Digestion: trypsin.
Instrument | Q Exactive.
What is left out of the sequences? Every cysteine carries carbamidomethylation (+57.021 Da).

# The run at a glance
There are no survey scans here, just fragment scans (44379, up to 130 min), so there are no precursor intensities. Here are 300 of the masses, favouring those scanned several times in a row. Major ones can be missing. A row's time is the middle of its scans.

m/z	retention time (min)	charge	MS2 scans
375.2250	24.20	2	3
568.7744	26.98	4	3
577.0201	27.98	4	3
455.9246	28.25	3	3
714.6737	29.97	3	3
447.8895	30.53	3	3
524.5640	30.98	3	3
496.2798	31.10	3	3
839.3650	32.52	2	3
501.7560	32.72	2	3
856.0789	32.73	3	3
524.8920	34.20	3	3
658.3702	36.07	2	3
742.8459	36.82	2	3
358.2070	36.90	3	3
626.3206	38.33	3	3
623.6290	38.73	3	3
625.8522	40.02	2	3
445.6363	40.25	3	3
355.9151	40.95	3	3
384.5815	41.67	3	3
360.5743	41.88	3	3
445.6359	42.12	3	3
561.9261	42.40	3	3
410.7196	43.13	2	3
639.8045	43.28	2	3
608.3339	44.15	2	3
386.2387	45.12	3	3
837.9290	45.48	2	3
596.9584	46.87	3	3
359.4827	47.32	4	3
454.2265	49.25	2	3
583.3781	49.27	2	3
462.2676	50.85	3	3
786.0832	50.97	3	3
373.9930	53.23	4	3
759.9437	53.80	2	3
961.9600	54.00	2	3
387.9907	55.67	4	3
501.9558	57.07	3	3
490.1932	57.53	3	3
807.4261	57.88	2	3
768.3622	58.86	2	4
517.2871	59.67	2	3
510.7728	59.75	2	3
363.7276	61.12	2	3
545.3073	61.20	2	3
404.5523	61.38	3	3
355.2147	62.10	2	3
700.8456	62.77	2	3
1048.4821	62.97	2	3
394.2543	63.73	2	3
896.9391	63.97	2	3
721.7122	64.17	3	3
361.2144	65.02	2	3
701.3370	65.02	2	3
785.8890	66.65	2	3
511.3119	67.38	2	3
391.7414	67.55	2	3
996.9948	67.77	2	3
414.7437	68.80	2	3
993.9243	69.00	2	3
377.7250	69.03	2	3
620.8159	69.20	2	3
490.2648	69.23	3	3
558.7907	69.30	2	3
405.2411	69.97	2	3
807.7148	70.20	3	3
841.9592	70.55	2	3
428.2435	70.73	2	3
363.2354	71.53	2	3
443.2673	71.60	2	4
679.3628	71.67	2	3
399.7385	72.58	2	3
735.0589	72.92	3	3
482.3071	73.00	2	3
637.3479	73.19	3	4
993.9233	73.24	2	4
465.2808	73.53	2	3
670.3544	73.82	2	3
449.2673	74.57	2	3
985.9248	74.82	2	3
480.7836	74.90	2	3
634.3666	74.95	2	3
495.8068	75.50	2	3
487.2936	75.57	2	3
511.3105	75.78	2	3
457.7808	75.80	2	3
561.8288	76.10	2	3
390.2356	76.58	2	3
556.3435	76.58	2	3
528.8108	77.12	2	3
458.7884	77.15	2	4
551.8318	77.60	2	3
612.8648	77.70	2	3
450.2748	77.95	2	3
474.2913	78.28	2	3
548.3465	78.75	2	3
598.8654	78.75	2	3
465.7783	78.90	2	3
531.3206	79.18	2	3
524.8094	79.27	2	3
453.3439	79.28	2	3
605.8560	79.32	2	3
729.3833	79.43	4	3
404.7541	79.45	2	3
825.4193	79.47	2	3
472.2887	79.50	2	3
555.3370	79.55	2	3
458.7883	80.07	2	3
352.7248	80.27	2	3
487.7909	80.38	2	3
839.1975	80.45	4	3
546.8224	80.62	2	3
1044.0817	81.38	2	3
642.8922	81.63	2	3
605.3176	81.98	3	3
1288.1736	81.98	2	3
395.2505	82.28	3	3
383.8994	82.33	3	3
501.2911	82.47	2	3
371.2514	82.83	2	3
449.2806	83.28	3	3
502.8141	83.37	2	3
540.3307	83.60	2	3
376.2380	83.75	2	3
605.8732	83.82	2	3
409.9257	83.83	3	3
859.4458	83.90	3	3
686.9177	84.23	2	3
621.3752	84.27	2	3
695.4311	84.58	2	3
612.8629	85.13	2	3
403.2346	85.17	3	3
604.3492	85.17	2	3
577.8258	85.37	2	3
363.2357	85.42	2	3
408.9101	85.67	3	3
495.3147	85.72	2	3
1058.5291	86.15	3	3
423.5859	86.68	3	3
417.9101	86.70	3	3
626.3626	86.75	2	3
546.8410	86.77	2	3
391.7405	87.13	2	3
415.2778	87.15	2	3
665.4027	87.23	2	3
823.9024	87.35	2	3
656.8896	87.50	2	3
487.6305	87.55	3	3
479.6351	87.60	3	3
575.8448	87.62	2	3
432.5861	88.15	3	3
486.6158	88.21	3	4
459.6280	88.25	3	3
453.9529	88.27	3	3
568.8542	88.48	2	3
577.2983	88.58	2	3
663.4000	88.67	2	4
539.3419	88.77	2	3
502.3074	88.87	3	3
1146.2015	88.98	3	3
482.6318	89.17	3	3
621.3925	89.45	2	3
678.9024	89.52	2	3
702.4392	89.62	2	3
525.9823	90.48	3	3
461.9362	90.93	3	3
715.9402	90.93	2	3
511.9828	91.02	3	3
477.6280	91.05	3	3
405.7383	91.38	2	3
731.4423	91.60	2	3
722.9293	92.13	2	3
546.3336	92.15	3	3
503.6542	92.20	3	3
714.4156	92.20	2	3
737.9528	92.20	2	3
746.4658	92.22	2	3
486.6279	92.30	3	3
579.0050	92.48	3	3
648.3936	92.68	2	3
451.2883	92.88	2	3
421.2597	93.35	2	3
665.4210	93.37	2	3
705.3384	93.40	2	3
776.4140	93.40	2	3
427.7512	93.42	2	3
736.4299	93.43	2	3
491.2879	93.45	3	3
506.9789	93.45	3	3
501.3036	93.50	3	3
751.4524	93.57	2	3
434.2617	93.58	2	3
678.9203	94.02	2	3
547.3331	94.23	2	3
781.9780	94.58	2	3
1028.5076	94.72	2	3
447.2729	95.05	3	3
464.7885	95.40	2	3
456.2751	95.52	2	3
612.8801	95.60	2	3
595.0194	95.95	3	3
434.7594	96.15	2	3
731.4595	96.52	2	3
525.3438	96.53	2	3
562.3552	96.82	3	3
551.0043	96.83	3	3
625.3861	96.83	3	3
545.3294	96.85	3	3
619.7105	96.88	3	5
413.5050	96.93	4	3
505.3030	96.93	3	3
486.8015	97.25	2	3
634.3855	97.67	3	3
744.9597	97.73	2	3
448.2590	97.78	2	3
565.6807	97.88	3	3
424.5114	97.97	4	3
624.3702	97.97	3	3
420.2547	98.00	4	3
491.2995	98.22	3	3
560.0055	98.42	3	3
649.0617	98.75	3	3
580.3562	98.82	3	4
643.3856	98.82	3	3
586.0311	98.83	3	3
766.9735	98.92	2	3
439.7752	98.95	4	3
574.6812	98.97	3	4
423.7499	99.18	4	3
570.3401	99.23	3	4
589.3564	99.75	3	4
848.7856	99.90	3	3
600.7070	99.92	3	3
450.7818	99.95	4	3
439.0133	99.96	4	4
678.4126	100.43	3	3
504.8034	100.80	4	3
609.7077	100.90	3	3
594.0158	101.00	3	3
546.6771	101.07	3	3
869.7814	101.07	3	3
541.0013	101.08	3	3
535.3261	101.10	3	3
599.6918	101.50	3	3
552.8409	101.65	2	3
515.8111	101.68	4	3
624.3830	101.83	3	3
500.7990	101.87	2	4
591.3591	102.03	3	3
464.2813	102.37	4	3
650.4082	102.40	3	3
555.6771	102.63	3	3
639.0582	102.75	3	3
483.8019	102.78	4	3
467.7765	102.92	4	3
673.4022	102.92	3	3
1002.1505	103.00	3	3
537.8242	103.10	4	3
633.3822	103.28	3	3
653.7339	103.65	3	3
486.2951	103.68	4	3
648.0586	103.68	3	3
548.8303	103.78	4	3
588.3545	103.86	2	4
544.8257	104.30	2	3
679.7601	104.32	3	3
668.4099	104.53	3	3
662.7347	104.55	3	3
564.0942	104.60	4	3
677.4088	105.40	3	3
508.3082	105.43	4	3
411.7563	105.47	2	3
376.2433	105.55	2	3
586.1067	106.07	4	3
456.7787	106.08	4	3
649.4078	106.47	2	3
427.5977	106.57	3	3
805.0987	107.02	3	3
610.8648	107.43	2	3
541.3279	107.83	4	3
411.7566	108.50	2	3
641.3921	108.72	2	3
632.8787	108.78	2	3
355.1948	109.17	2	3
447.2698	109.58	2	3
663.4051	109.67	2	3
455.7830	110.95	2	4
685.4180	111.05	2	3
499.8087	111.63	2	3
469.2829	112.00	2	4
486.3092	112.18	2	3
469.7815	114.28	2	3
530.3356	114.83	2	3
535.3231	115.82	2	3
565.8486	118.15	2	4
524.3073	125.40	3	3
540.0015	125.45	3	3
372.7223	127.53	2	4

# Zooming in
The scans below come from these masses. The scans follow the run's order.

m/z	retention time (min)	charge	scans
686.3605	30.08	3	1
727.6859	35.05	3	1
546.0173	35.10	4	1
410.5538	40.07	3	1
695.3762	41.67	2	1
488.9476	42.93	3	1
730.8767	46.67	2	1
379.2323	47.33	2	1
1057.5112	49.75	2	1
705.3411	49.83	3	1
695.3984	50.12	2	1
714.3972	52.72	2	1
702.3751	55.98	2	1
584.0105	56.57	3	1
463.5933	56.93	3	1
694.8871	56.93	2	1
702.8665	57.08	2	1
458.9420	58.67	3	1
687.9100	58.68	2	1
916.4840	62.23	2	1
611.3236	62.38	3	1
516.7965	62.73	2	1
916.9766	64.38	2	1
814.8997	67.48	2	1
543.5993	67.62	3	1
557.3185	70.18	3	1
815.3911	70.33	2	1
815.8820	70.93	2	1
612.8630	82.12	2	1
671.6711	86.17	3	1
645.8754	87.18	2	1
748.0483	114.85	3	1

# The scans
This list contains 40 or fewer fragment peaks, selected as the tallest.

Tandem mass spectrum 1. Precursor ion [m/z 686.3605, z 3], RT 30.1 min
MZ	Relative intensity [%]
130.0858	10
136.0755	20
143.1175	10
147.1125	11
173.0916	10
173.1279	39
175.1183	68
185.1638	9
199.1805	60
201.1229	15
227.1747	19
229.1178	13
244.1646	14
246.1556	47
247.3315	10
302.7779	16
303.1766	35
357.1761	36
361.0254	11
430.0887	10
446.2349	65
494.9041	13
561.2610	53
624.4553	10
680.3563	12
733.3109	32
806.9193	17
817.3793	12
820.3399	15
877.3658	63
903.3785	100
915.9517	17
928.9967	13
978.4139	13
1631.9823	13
Assigned peaks:
y1 175.1183
y2 246.1556
y4 446.2349
y5 561.2610
y7 733.3109
y8 820.3399
y9 877.3658
y10 978.4139
y17^2 915.9517
b2 227.1747
b5 624.4553
a2 199.1805
precursor-H2O^3 680.3563
Proposed sequence: IILRKPEQTTGSGN(deam)N(deam)AEAR
Est. probability: 99%

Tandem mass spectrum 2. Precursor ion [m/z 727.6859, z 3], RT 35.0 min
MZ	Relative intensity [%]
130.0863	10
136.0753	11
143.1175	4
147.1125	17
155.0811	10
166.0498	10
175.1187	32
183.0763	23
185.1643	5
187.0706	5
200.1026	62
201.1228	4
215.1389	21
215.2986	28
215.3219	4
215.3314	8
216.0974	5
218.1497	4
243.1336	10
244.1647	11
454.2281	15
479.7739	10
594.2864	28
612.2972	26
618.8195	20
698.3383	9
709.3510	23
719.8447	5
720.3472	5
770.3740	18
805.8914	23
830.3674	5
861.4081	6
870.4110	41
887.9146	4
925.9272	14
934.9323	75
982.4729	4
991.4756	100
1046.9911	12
Assigned peaks:
y1 175.1187
y7^2 479.7739
y9^2 618.8195
y11^2 719.8447
y12^2 770.3740
y13^2 805.8914
y14^2 870.4110
y15^2 934.9323
y16^2 991.4756
b2 200.1026
y14-H2O^2 861.4081
y15-H2O^2 925.9272
y16-H2O^2 982.4729
y17-NH3^2 1046.9911
b2-NH3 183.0763
int. IE-CO 215.1389
int. IE 243.1336
Imm-Y 136.0753
y11^2 isotope 720.3472
Proposed sequence: AQIEEATSDYDREKLQER
Est. probability: 99%

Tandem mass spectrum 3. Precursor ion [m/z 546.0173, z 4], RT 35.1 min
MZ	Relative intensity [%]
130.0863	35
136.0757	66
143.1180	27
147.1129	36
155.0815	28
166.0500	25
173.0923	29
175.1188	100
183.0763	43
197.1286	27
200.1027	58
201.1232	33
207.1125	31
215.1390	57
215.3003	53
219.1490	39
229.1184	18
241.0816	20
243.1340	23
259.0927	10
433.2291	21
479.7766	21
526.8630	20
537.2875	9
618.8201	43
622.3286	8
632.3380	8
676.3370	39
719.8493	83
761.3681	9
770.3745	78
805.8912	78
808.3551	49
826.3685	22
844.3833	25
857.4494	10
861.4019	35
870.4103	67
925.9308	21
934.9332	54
Same neutral mass as scan 2, in a different charge state and at about the same time. Shared peaks include that scan's y1, y7^2, y9^2, y11^2, y12^2, y13^2, y14^2 and y15^2.
Assigned peaks:
y1 175.1188
y7^2 479.7766
y8^2 537.2875
y9^2 618.8201
y10^2 676.3370
y11^2 719.8493
y12^2 770.3745
y13^2 805.8912
y14^2 870.4103
y15^2 934.9332
b2 200.1027
y12-H2O^2 761.3681
y14-H2O^2 861.4019
y15-H2O^2 925.9308
b2-NH3 183.0763
int. AT-H2O 155.0815
int. AT 173.0923
int. IE-CO 215.1390
int. EE-H2O 241.0816
int. IE 243.1340
int. EE 259.0927
Imm-Y 136.0757
Proposed sequence: AQIEEATSDYDREKLQER
Est. probability: 99%

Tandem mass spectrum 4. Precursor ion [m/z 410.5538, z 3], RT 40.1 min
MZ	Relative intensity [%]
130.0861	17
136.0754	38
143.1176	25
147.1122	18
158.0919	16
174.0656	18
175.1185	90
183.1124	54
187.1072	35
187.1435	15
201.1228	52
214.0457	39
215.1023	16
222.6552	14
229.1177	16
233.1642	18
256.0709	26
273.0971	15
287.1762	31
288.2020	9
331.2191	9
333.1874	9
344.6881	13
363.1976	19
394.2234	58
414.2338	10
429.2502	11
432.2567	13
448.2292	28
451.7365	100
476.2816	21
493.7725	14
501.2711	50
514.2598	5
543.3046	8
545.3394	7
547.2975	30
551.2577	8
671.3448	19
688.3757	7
Assigned peaks:
y1 175.1185
y2 331.2191
y3^2 222.6552
y4^2 287.1762
y5 688.3757
y5^2 344.6881
y6^2 394.2234
y7^2 451.7365
y8^2 501.2711
b2 229.1177
y1-NH3 158.0919
y5-NH3 671.3448
a2 201.1228
int. VD-CO 187.1072
int. VD 215.1023
int. DEIR 514.2598
Proposed sequence: EVVDVDEIRR
Est. probability: 99%

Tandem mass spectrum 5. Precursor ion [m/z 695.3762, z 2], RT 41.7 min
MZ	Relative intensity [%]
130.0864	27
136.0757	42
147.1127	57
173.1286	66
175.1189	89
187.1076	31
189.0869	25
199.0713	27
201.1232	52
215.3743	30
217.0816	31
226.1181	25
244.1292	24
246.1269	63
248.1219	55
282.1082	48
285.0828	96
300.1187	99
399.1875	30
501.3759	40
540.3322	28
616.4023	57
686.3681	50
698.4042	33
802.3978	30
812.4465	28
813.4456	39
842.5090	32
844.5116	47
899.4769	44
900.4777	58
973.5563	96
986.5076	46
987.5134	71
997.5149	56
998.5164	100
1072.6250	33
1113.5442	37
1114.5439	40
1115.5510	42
Assigned peaks:
y1 147.1127
y4 501.3759
y5 616.4023
y7 844.5116
y8 973.5563
y9 1072.6250
b2 217.0816
y1-NH3 130.0864
b2-H2O 199.0713
b3-H2O 300.1187
b4-H2O 399.1875
a2 189.0869
precursor-H2O^2 686.3681
Proposed sequence: DTTVEEVN(deam)KILK
Est. probability: 98%

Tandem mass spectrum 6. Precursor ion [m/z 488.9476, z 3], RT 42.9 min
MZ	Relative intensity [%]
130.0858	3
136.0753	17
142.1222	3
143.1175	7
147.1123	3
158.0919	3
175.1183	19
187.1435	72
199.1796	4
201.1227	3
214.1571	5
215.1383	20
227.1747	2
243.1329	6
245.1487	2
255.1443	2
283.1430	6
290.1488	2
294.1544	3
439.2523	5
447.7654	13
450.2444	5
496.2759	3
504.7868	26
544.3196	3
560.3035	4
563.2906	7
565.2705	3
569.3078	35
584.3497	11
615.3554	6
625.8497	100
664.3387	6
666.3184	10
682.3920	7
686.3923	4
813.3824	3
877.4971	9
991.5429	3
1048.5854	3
Assigned peaks:
y1 175.1183
y5 584.3497
y8^2 447.7654
y9^2 504.7868
y10^2 569.3078
y11^2 625.8497
y12^2 682.3920
b2 215.1383
y1-NH3 158.0919
y8-NH3 877.4971
y9-NH3 991.5429
y9-NH3^2 496.2759
y10-H2O^2 560.3035
b4-H2O 439.2523
a2 187.1435
int. LL-CO 199.1796
int. LL 227.1747
int. LE 243.1329
Proposed sequence: TLLENPGRPAQLR
Est. probability: 99%

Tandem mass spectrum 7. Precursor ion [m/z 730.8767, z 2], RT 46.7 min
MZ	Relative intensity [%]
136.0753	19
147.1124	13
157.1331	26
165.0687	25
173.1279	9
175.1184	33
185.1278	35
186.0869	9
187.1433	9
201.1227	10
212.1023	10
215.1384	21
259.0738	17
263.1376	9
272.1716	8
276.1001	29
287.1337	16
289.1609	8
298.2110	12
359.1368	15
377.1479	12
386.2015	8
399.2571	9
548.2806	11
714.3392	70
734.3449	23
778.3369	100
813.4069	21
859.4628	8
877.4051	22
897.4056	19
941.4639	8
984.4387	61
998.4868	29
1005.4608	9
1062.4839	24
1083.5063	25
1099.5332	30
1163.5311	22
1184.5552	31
Assigned peaks:
y1 175.1184
y6 778.3369
y7 877.4051
y8 1005.4608
y9 1062.4839
y10 1163.5311
b2 185.1278
b3 298.2110
b4 399.2571
y6-CH4SO 714.3392
y7-CH4SO 813.4069
y8-CH4SO 941.4639
y9-CH4SO 998.4868
y10-CH4SO 1099.5332
a2 157.1331
int. TGQ 287.1337
int. TGQV 386.2015
Proposed sequence: ALLTGQVPTEEM(ox)R
Est. probability: 99%

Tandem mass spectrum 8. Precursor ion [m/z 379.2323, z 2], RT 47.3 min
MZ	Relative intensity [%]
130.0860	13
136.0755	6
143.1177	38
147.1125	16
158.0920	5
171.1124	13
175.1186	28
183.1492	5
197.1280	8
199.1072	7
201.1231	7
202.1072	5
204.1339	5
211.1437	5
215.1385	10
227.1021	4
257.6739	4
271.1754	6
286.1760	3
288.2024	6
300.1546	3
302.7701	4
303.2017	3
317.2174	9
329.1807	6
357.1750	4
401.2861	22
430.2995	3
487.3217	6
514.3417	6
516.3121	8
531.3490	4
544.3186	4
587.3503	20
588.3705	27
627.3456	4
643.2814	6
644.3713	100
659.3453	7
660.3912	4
Assigned peaks:
y1 175.1186
y2 288.2024
y3 401.2861
y4 516.3121
y5 587.3503
y6 644.3713
b2 171.1124
b4 357.1750
y1-NH3 158.0920
y2-NH3 271.1754
y6-NH3 627.3456
a2 143.1177
a4 329.1807
int. ADL 300.1546
Proposed sequence: IGADLLR
Est. probability: 95%

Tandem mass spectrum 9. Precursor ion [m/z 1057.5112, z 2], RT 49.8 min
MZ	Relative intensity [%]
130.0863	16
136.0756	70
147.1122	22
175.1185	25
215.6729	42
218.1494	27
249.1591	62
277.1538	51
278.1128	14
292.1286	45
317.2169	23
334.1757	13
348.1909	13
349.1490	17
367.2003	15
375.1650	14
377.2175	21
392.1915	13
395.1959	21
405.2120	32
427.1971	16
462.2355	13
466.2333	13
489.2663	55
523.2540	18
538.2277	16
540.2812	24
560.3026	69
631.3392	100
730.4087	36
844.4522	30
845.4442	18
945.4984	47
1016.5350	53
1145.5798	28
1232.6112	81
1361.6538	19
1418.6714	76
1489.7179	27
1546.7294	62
Assigned peaks:
y1 147.1122
y2 218.1494
y3 317.2169
y5 489.2663
y6 560.3026
y7 631.3392
y8 730.4087
y9 844.4522
y10 945.4984
y11 1016.5350
y12 1145.5798
y13 1232.6112
y14 1361.6538
y15 1418.6714
y16 1489.7179
y17 1546.7294
b2 277.1538
b3 348.1909
b4 405.2120
y1-NH3 130.0863
a2 249.1591
a4 377.2175
int. GYG 278.1128
int. YAG 292.1286
int. AGYG 349.1490
Imm-Y 136.0756
Proposed sequence: LYAGYGAGESEATNVAAGDVAK
Est. probability: 99%

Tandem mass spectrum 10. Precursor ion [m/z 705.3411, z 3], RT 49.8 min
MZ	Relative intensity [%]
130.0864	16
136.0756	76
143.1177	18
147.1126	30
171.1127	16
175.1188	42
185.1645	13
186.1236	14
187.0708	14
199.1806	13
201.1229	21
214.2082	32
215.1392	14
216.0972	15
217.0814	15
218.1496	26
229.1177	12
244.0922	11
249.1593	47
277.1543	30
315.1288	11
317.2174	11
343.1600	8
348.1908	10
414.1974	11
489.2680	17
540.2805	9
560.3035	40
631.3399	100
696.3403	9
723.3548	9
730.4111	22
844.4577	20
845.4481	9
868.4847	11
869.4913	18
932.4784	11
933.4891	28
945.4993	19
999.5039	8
Same neutral mass as scan 9, in a different charge state and at about the same time. The peaks in common include scan 9's y2, y3, y5, y6, y7, y8, y9 and y10.
Assigned peaks:
y1 147.1126
y2 218.1496
y3 317.2174
y5 489.2680
y6 560.3035
y7 631.3399
y8 730.4111
y9 844.4577
y10 945.4993
b2 277.1543
b3 348.1908
b7 696.3403
y1-NH3 130.0864
y2-NH3 201.1229
y11-NH3 999.5039
a2 249.1593
int. VA-CO 143.1177
int. VA 171.1127
int. GE 187.0708
int. TN 216.0972
int. ES 217.0814
int. AGD 244.0922
int. GAGE 315.1288
int. AGDV 343.1600
Imm-Y 136.0756
Proposed sequence: LYAGYGAGESEATNVAAGDVAK
Est. probability: 99%

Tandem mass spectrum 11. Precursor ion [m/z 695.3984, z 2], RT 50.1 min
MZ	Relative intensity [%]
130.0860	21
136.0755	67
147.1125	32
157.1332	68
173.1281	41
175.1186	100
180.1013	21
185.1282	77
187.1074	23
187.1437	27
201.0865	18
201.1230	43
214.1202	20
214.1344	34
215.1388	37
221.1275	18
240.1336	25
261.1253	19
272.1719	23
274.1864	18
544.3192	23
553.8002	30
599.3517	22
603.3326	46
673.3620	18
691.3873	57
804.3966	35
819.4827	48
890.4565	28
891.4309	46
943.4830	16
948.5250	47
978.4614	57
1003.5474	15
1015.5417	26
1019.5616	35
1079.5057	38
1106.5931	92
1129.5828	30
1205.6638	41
Assigned peaks:
y1 175.1186
y5 544.3192
y6 691.3873
y7 819.4827
y8 948.5250
y9 1019.5616
y10 1106.5931
y10^2 553.8002
y11 1205.6638
y11^2 603.3326
b2 185.1282
a2 157.1332
int. VS 187.1074
int. AE 201.0865
Proposed sequence: AIVSAEKFVQAAR
Est. probability: 99%

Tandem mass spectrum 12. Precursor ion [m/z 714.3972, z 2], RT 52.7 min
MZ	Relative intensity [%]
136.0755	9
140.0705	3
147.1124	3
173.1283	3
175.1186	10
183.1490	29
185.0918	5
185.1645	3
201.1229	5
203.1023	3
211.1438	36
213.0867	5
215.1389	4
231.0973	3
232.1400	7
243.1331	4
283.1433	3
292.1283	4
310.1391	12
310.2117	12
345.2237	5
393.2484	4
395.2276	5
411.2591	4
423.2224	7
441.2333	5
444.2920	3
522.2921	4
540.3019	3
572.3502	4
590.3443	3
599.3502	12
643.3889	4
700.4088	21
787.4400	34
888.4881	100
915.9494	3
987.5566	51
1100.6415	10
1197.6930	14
Assigned peaks:
y1 175.1186
y2 232.1400
y3 345.2237
y4 444.2920
y5 572.3502
y6 643.3889
y7 700.4088
y8 787.4400
y9 888.4881
y10 987.5566
y11 1100.6415
y12 1197.6930
y12^2 599.3502
b2 231.0973
b4 441.2333
b5 540.3019
y12-H2O^2 590.3443
b2-H2O 213.0867
b3-H2O 310.1391
b4-H2O 423.2224
b5-H2O 522.2921
a2 203.1023
int. VT-CO 173.1283
int. PL-CO 183.1490
int. VT 201.1229
int. PL 211.1438
int. PLV 310.2117
int. TPLV 411.2591
Proposed sequence: ETPLVTSGAQVIGR
Est. probability: 99%

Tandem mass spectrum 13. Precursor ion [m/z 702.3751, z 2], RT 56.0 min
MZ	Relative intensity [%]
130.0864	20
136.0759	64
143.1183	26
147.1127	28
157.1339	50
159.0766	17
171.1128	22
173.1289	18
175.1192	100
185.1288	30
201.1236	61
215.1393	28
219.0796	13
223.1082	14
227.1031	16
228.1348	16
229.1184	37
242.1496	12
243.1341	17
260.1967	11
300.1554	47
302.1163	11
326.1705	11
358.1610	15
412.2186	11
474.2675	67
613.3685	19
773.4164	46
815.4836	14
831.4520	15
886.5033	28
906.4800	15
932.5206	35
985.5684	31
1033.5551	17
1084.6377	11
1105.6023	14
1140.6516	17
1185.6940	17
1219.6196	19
Assigned peaks:
y1 147.1127
y2 260.1967
y8 831.4520
y10 1033.5551
y12 1219.6196
b2 185.1288
b3 300.1554
y1-NH3 130.0864
a2 157.1339
Proposed sequence: ALDATTN(deam)AVTNALK
Est. probability: 55%
Competing matches: ALDATTNAVTN(deam)ALK (confidence 40%)

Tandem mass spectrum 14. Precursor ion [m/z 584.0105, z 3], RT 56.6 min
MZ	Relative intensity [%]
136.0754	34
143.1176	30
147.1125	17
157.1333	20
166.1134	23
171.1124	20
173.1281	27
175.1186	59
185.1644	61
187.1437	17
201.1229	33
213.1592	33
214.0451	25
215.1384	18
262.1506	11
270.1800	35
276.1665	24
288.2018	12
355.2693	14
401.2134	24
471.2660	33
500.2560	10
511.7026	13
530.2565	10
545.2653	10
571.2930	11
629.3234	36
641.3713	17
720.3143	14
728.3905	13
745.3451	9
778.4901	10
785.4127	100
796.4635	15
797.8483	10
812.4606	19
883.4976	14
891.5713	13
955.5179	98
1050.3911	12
Assigned peaks:
y1 175.1186
y4 471.2660
y6 641.3713
b8 796.4635
a2 157.1333
Proposed sequence: ALGVRDALIAQGIPAQR selected as M+1
Est. probability: 50%
Competing matches: LVGRPGVVLIAEGPDTR selected as M+1 (confidence 25%); none of these (confidence 25%)

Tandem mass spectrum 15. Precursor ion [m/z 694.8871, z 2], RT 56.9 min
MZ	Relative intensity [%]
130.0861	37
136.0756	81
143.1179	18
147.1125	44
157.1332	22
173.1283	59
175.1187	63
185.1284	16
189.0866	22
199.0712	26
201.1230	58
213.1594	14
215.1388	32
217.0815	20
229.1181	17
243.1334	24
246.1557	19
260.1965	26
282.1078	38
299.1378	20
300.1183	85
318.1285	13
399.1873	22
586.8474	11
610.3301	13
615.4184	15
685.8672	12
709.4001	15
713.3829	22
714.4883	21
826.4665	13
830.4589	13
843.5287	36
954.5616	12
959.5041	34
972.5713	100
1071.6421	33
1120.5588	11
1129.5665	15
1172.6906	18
Relative to scan 5, this peptide measures about 0.98 Da lighter. Recurring here: scan 5's b2 and y1. Moved by the same mass: scan 5's y5 to 615.4184, y7 to 843.5287, y8 to 972.5713, y9 to 1071.6421.
Assigned peaks:
y1 147.1125
y2 260.1965
y5 615.4184
y6 714.4883
y7 843.5287
y8 972.5713
y9 1071.6421
y10 1172.6906
y10^2 586.8474
b2 217.0815
b3 318.1285
b10 1129.5665
y1-NH3 130.0861
y8-H2O 954.5616
b2-H2O 199.0712
b3-H2O 300.1183
b4-H2O 399.1873
a2 189.0866
int. TV-CO 173.1283
int. TV 201.1230
int. VE 229.1181
Proposed sequence: DTTVEEVNKILK
Est. probability: 99%

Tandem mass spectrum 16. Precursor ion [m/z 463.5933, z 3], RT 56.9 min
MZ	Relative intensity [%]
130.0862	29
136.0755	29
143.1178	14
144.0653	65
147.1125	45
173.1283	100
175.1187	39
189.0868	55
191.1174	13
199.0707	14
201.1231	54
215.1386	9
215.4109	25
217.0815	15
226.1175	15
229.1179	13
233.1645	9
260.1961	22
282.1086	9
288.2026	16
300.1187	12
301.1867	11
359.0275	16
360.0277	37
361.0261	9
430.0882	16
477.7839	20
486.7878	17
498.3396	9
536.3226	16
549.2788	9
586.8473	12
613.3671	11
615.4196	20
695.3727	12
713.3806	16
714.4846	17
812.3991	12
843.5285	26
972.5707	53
The same neutral mass as scan 15, at another charge and at about the same time. Shared peaks include that scan's b2, y1, y2, y5, y6, y7, y8 and y10^2.
Assigned peaks:
y1 147.1125
y2 260.1961
y5 615.4196
y6 714.4846
y7 843.5285
y8 972.5707
y8^2 486.7878
y9^2 536.3226
y10^2 586.8473
b2 217.0815
y1-NH3 130.0862
y8-H2O^2 477.7839
b2-H2O 199.0707
b3-H2O 300.1187
a2 189.0868
Proposed sequence: DTTVEEVNKILK
Est. probability: 99%

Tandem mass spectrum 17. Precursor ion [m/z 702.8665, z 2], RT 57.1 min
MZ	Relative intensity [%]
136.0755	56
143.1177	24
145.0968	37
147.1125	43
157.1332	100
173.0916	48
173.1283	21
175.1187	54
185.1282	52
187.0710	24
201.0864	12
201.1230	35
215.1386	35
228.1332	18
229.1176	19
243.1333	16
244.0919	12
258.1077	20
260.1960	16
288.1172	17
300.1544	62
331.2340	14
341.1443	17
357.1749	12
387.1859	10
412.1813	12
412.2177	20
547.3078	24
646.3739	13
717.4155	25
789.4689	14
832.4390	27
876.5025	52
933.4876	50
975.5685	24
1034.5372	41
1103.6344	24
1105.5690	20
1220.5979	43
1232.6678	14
Assigned peaks:
y1 147.1125
y2 260.1960
y3 331.2340
y5 547.3078
y6 646.3739
y7 717.4155
y8 832.4390
y9 933.4876
y10 1034.5372
y11 1105.5690
y12 1220.5979
b2 185.1282
b3 300.1544
a2 157.1332
int. AT-CO 145.0968
int. AT 173.0916
int. VT-CO 173.1283
int. DA 187.0710
int. VT 201.1230
int. LD 229.1176
int. DAT 288.1172
int. TN(deam)AV 387.1859
Proposed sequence: ALDATTN(deam)AVTN(deam)ALK
Est. probability: 99%

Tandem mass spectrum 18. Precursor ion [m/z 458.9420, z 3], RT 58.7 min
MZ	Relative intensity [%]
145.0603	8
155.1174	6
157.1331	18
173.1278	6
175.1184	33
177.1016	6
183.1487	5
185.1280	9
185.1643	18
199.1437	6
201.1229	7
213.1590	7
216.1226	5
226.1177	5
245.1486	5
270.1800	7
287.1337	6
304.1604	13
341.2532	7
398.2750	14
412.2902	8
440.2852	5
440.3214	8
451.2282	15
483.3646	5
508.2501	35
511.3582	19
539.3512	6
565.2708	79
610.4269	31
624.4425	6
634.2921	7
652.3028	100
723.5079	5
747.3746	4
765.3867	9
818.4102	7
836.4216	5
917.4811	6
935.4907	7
Assigned peaks:
y1 175.1184
y2 304.1604
y3 451.2282
y3^2 226.1177
y4 508.2501
y5 565.2708
y6 652.3028
y7 765.3867
y8 836.4216
y9 935.4907
b2 213.1590
b3 341.2532
b4 440.3214
b6 610.4269
b7 723.5079
y2-NH3 287.1337
y6-H2O 634.2921
y7-H2O 747.3746
y8-H2O 818.4102
y9-H2O 917.4811
a2 185.1643
int. SG 145.0603
int. AL-CO 157.1331
int. LS-CO 173.1278
int. AL 185.1280
int. VV 199.1437
int. LS 201.1229
int. VVA 270.1800
int. KVVA 398.2750
Proposed sequence: VLKVVALSGGFER
Est. probability: 99%

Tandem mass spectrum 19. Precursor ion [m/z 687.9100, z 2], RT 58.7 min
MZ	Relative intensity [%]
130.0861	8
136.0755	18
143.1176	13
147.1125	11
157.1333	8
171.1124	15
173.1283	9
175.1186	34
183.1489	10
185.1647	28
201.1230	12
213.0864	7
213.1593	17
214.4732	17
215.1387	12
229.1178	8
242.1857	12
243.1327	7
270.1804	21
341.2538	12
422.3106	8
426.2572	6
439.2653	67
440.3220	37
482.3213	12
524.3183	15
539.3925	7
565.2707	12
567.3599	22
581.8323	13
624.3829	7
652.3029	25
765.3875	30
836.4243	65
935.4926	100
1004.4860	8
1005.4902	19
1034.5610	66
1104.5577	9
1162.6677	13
The same neutral mass as scan 18, in a different charge state and at about the same time. Recurring here: that scan's b3, b4, y1, y5, y6, y7, y8 and y9.
Assigned peaks:
y1 175.1186
y5 565.2707
y6 652.3029
y7 765.3875
y8 836.4243
y9 935.4926
y10 1034.5610
y11^2 581.8323
b2 213.1593
b3 341.2538
b4 440.3220
b5 539.3925
b4-H2O 422.3106
a2 185.1647
int. VA-CO 143.1176
int. VA 171.1124
int. LS-CO 173.1283
int. LS 201.1230
int. LK 242.1857
int. VVA 270.1804
Proposed sequence: VLKVVALSGGFER
Est. probability: 99%

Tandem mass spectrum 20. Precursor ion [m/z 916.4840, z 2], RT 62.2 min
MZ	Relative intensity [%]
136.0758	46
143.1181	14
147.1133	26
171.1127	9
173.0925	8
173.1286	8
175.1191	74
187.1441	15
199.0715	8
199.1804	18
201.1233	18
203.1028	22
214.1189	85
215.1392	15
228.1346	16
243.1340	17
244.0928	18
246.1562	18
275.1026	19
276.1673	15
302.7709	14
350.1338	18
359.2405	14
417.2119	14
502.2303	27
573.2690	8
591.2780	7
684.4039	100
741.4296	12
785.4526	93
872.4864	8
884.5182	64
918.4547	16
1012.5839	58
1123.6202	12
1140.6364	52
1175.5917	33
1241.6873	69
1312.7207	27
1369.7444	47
Assigned peaks:
y1 175.1191
y2 246.1562
y3 359.2405
y6 684.4039
y7 785.4526
y8 884.5182
y9 1012.5839
y10 1140.6364
y11 1241.6873
y12 1312.7207
y13 1369.7444
b3 350.1338
b6 591.2780
y10-NH3 1123.6202
b2-H2O 275.1026
b5-H2O 502.2303
b6-H2O 573.2690
int. GL-CO 143.1181
int. GL 171.1127
int. AT 173.0925
int. VT-CO 173.1286
int. VT 201.1233
int. QV 228.1346
Imm-Y 136.0758
Proposed sequence: EYGLGATQQVTPEVLAR
Est. probability: 99%

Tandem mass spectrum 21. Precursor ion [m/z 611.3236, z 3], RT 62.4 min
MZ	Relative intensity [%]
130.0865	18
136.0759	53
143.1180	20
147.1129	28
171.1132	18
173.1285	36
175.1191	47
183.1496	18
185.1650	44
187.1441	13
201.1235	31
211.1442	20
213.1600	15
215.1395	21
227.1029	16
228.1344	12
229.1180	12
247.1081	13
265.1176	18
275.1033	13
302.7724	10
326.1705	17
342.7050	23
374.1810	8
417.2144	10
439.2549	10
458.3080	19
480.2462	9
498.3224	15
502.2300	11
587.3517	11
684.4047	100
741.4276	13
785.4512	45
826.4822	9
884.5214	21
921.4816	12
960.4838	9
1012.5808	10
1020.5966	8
Same neutral mass as scan 20, at another charge and at about the same time. Recurring here: scan 20's y1, y6, y7, y8 and y9.
Assigned peaks:
y1 175.1191
y4 458.3080
y5 587.3517
y6 684.4047
y6^2 342.7050
y7 785.4512
y8 884.5214
y9 1012.5808
b2-H2O 275.1033
b5-H2O 502.2300
a2 265.1176
int. GL-CO 143.1180
int. GL 171.1132
int. VT-CO 173.1285
int. VL-CO 185.1650
int. VT 201.1235
int. VL 213.1600
int. PE 227.1029
int. QV 228.1344
int. EV 229.1180
int. PEV 326.1705
int. PEVL 439.2549
Imm-Y 136.0759
Proposed sequence: EYGLGATQQVTPEVLAR
Est. probability: 90%

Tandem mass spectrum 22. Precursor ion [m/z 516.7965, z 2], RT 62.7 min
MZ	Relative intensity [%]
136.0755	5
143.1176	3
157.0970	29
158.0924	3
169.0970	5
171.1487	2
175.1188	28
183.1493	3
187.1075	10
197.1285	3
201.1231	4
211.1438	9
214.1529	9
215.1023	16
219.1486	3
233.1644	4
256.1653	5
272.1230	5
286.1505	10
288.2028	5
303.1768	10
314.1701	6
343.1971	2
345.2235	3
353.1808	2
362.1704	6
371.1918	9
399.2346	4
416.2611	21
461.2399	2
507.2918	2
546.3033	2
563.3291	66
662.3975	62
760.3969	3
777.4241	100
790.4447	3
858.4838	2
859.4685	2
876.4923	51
Assigned peaks:
y1 175.1188
y2 303.1768
y3 416.2611
y4 563.3291
y5 662.3975
y6 777.4241
y7 876.4923
b2 157.0970
b3 256.1653
b4 371.1918
y1-NH3 158.0924
y2-NH3 286.1505
y3-NH3 399.2346
y4-NH3 546.3033
y6-NH3 760.3969
y7-NH3 859.4685
b4-H2O 353.1808
a4 343.1971
int. VD-CO 187.1075
int. VD 215.1023
int. VVD 314.1701
int. DVF 362.1704
int. VDVF 461.2399
Proposed sequence: GVVDVFIQR
Est. probability: 99%

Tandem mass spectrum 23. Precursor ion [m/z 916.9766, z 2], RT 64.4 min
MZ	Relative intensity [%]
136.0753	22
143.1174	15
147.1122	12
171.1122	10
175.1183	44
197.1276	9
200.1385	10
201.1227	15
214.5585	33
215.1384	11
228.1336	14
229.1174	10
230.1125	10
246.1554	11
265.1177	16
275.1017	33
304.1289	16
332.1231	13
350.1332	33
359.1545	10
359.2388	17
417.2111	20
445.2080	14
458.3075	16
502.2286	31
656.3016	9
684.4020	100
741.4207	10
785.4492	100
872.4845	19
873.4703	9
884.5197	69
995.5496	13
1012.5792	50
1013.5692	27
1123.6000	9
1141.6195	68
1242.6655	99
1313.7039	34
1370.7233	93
Relative to scan 20, the neutral mass is about 0.99 Da heavier. Shared peaks include that scan's b3, y1, y2, y3, y6, y7, y8 and y9. Shifted by that mass: that scan's y10 to 1141.6195, y11 to 1242.6655, y12 to 1313.7039, y13 to 1370.7233.
Assigned peaks:
y1 175.1183
y2 246.1554
y3 359.2388
y4 458.3075
y6 684.4020
y7 785.4492
y8 884.5197
y9 1012.5792
y10 1141.6195
y11 1242.6655
y12 1313.7039
y13 1370.7233
b3 350.1332
y9-NH3 995.5496
y10-H2O 1123.6000
b2-H2O 275.1017
b3-H2O 332.1231
b4-H2O 445.2080
b5-H2O 502.2286
a2 265.1177
int. GL-CO 143.1174
int. GL 171.1122
int. QV-CO 200.1385
int. VT 201.1227
int. QV 228.1336
int. EV 229.1174
int. GAT 230.1125
int. TQ(deam)Q 359.1545
Imm-Y 136.0753
Proposed sequence: EYGLGATQ(deam)QVTPEVLAR
Est. probability: 95%

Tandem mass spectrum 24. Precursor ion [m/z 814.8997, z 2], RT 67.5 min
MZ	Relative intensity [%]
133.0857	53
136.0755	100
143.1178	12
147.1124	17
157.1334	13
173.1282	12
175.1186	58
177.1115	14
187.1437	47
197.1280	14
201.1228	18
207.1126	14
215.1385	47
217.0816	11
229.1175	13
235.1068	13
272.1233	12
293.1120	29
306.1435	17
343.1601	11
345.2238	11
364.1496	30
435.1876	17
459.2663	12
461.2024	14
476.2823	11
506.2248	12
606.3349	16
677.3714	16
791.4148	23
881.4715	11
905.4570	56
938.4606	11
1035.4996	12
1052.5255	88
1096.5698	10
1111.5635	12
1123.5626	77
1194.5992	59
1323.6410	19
Assigned peaks:
y1 175.1186
y3 345.2238
y4 459.2663
y5 606.3349
y6 677.3714
y7 791.4148
y8 905.4570
y9 1052.5255
y10 1123.5626
y11 1194.5992
y12 1323.6410
b3 306.1435
b4 435.1876
b5 506.2248
y9-NH3 1035.4996
int. AY-CO 207.1126
int. AY 235.1068
int. EAA 272.1233
int. YE 293.1120
int. AYE 364.1496
Imm-Y 136.0755
Proposed sequence: AAYEAAFNNAFNAVR
Est. probability: 99%

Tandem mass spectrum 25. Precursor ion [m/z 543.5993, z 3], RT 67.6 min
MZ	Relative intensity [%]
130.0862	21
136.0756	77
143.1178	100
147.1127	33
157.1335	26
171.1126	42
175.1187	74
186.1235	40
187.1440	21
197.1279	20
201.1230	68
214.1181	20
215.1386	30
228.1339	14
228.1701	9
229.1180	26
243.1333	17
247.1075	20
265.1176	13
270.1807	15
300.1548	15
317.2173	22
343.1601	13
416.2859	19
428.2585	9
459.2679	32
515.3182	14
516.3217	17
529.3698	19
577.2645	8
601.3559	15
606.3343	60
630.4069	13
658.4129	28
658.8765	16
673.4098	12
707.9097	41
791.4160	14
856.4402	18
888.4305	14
Same neutral mass as scan 24, at another charge and at about the same time. Recurring here: scan 24's y1, y4, y5 and y7.
Assigned peaks:
y1 175.1187
y4 459.2679
y5 606.3343
y7 791.4160
b6 577.2645
y8-NH3 888.4305
Imm-Y 136.0756
Proposed sequence: AAYEAAFNNAFNAVR
Est. probability: 90%

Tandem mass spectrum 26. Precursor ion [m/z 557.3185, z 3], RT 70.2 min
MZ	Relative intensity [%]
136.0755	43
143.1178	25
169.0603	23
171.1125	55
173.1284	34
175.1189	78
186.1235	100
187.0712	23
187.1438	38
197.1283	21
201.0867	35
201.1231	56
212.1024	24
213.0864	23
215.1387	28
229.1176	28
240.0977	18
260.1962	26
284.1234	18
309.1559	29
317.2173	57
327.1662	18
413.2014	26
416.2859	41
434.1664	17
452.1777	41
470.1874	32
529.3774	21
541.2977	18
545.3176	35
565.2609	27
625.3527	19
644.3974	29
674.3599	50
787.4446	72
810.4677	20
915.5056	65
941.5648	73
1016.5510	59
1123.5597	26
Assigned peaks:
y2 260.1962
y3 317.2173
y4 416.2859
y6 644.3974
y9 941.5648
b2 187.0712
b2-H2O 169.0603
b3-H2O 240.0977
b5-H2O 470.1874
b11-H2O 1123.5597
int. PSLD 413.2014
int. PSLDLV 625.3527
Proposed sequence: EGAETLKPSLDLVGKI
Est. probability: 90%

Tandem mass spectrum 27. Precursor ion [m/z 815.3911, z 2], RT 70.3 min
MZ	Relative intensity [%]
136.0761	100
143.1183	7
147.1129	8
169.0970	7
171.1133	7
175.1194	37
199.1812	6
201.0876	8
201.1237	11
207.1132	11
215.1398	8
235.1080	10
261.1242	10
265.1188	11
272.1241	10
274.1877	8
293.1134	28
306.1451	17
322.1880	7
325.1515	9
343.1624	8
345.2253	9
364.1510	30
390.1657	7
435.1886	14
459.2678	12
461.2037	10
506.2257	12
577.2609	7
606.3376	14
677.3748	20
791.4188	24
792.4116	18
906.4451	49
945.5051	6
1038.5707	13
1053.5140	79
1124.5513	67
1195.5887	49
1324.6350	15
Relative to scan 24, the neutral mass is about 0.98 Da heavier. Recurring here: that scan's b4, b5, y1, y3, y4, y5, y6 and y7. Moved by the same mass: scan 24's y8 to 906.4451, y9 to 1053.5140, y10 to 1124.5513, y11 to 1195.5887, y12 to 1324.6350.
Assigned peaks:
y1 175.1194
y2 274.1877
y3 345.2253
y4 459.2678
y5 606.3376
y6 677.3748
y7 791.4188
y8 906.4451
y9 1053.5140
y10 1124.5513
y11 1195.5887
y12 1324.6350
b3 306.1451
b4 435.1886
b5 506.2257
b6 577.2609
int. AV-CO 143.1183
int. AV 171.1133
int. EA 201.0876
int. AY-CO 207.1132
int. AY 235.1080
int. YE-CO 265.1188
int. EAA 272.1241
int. YE 293.1134
int. AYE 364.1510
Imm-Y 136.0761
Proposed sequence: AAYEAAFN(deam)NAFNAVR
Est. probability: 75%
Competing matches: AAYEAAFNN(deam)AFNAVR (confidence 25%)

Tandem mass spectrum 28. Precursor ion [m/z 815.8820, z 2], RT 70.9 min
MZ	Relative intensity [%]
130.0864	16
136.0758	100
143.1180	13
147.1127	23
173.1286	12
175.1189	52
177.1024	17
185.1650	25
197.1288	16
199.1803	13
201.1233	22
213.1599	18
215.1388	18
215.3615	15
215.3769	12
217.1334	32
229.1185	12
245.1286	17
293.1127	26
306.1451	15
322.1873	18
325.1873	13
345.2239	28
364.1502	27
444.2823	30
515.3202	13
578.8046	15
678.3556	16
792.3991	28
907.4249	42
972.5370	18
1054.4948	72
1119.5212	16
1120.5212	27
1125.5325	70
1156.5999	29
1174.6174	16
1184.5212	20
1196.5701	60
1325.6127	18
Compared with scan 24, the neutral mass is about 1.96 Da heavier. The peaks in common include that scan's b3, y1 and y3. Moved by the same mass: that scan's y8 to 907.4249, y9 to 1054.4948, y10 to 1125.5325, y11 to 1196.5701, y12 to 1325.6127.
Assigned peaks:
y1 175.1189
y3 345.2239
y6 678.3556
y7 792.3991
y8 907.4249
y9 1054.4948
y10 1125.5325
y11 1196.5701
y12 1325.6127
b3 306.1451
int. YE 293.1127
int. AYE 364.1502
Imm-Y 136.0758
Proposed sequence: AAYEAAFN(deam)NAFN(deam)AVR
Est. probability: 95%

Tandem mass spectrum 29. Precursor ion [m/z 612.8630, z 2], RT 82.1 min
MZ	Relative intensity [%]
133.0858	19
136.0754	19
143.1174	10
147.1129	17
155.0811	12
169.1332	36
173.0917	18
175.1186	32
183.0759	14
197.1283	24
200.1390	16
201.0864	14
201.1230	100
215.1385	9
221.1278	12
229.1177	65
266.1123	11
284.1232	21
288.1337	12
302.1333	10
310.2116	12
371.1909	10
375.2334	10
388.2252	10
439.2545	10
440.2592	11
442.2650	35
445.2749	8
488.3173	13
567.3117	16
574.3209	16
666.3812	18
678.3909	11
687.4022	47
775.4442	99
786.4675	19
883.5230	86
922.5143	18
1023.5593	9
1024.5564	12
Assigned peaks:
y1 147.1129
y4 445.2749
y5 574.3209
y6 687.4022
y7 786.4675
y8 883.5230
y8^2 442.2650
b2 229.1177
b4 439.2545
y2-H2O 200.1390
a2 201.1230
int. PV-CO 169.1332
int. PV 197.1283
int. LPV 310.2116
int. LEQ 371.1909
int. PVLEQ 567.3117
int. PVLEQV 666.3812
Proposed sequence: DLLPVLEQVAK
Est. probability: 98%

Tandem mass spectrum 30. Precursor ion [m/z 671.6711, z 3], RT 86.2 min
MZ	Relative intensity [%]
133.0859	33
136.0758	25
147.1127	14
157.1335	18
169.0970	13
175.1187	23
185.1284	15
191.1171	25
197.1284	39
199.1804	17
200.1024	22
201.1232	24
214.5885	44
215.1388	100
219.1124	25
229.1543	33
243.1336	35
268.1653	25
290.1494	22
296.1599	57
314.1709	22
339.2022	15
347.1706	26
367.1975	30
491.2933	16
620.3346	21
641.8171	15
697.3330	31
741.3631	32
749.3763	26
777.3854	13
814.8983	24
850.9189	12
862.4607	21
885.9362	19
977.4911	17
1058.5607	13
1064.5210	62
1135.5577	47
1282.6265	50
Assigned peaks:
y1 147.1127
y4 491.2933
y5 620.3346
y6 749.3763
y7 862.4607
y8 977.4911
y9 1064.5210
y10 1135.5577
y11 1282.6265
y11^2 641.8171
y13^2 741.3631
y14^2 814.8983
y16^2 885.9362
b2 243.1336
b3 314.1709
y12-NH3^2 697.3330
b3-H2O 296.1599
b4-H2O 367.1975
a2 215.1388
int. LA-CO 157.1335
int. LA 185.1284
int. AF-CO 191.1171
int. AQ 200.1024
int. AF 219.1124
int. AAF 290.1494
int. FAQ 347.1706
Proposed sequence: ELAAFAQFASDLEESTRK
Est. probability: 99%

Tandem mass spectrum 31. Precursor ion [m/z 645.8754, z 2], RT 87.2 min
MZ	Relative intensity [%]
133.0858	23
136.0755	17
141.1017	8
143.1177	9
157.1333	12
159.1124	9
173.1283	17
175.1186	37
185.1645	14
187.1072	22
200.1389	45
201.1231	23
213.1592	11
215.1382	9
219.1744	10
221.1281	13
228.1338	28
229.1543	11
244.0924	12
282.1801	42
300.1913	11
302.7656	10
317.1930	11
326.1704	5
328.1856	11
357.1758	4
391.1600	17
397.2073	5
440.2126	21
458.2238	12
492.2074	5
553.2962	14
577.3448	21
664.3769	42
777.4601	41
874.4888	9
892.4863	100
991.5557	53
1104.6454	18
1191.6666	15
Assigned peaks:
y1 175.1186
y3 317.1930
y5 577.3448
y6 664.3769
y7 777.4601
y8 892.4863
y9 991.5557
y10 1104.6454
y11 1191.6666
b2 187.1072
b3 300.1913
b3-H2O 282.1801
a2 159.1124
int. SL-CO 173.1283
int. LV-CO 185.1645
int. SL 201.1231
int. LV 213.1592
int. LVD 328.1856
Proposed sequence: VSLVDLSFIAAR
Est. probability: 99%

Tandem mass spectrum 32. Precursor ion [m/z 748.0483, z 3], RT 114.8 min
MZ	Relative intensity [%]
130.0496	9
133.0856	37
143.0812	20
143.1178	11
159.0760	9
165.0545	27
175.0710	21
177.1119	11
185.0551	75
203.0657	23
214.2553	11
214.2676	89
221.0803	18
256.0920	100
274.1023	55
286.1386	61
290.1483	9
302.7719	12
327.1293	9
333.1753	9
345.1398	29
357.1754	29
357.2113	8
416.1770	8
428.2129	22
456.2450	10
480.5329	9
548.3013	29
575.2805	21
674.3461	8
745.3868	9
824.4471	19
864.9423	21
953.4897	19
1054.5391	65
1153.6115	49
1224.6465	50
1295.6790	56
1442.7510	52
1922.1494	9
Assigned peaks:
y3 333.1753
y5 548.3013
y7 824.4471
y8 953.4897
y9 1054.5391
y10 1153.6115
y11 1224.6465
y12 1295.6790
y13 1442.7510
b2 203.0657
b3 274.1023
b4 345.1398
b5 416.1770
b2-H2O 185.0551
b3-H2O 256.0920
b4-H2O 327.1293
a2 175.0710
int. AA 143.0812
int. SA 159.0760
int. AVD 286.1386
int. FAA 290.1483
int. AAVD 357.1754
Proposed sequence: DSAAAVDAVFAAVTEYLSKGEK
Est. probability: 99%

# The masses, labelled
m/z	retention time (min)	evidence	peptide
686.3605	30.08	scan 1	IILRKPEQTTGSGN(deam)N(deam)AEAR
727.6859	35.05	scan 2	AQIEEATSDYDREKLQER
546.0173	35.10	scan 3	AQIEEATSDYDREKLQER
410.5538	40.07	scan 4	EVVDVDEIRR
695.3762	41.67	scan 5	DTTVEEVN(deam)KILK
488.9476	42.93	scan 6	TLLENPGRPAQLR
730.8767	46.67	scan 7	ALLTGQVPTEEM(ox)R
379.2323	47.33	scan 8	IGADLLR
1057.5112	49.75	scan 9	LYAGYGAGESEATNVAAGDVAK
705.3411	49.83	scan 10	LYAGYGAGESEATNVAAGDVAK
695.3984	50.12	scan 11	AIVSAEKFVQAAR
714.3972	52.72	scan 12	ETPLVTSGAQVIGR
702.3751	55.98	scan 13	ALDATTN(deam)AVTNALK (site uncertain)
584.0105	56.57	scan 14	ALGVRDALIAQGIPAQR selected as M+1 (uncertain)
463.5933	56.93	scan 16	DTTVEEVNKILK
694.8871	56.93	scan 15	DTTVEEVNKILK
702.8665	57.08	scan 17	ALDATTN(deam)AVTN(deam)ALK
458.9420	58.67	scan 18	VLKVVALSGGFER
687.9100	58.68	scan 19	VLKVVALSGGFER
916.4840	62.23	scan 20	EYGLGATQQVTPEVLAR
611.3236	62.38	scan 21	EYGLGATQQVTPEVLAR
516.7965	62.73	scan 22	GVVDVFIQR
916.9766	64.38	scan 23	EYGLGATQ(deam)QVTPEVLAR
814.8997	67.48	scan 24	AAYEAAFNNAFNAVR
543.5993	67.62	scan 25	AAYEAAFNNAFNAVR
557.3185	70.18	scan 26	EGAETLKPSLDLVGKI
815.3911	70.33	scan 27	AAYEAAFN(deam)NAFNAVR (site uncertain)
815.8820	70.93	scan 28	AAYEAAFN(deam)NAFN(deam)AVR
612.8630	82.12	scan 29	DLLPVLEQVAK
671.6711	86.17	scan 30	ELAAFAQFASDLEESTRK
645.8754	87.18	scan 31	VSLVDLSFIAAR
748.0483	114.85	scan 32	DSAAAVDAVFAAVTEYLSKGEK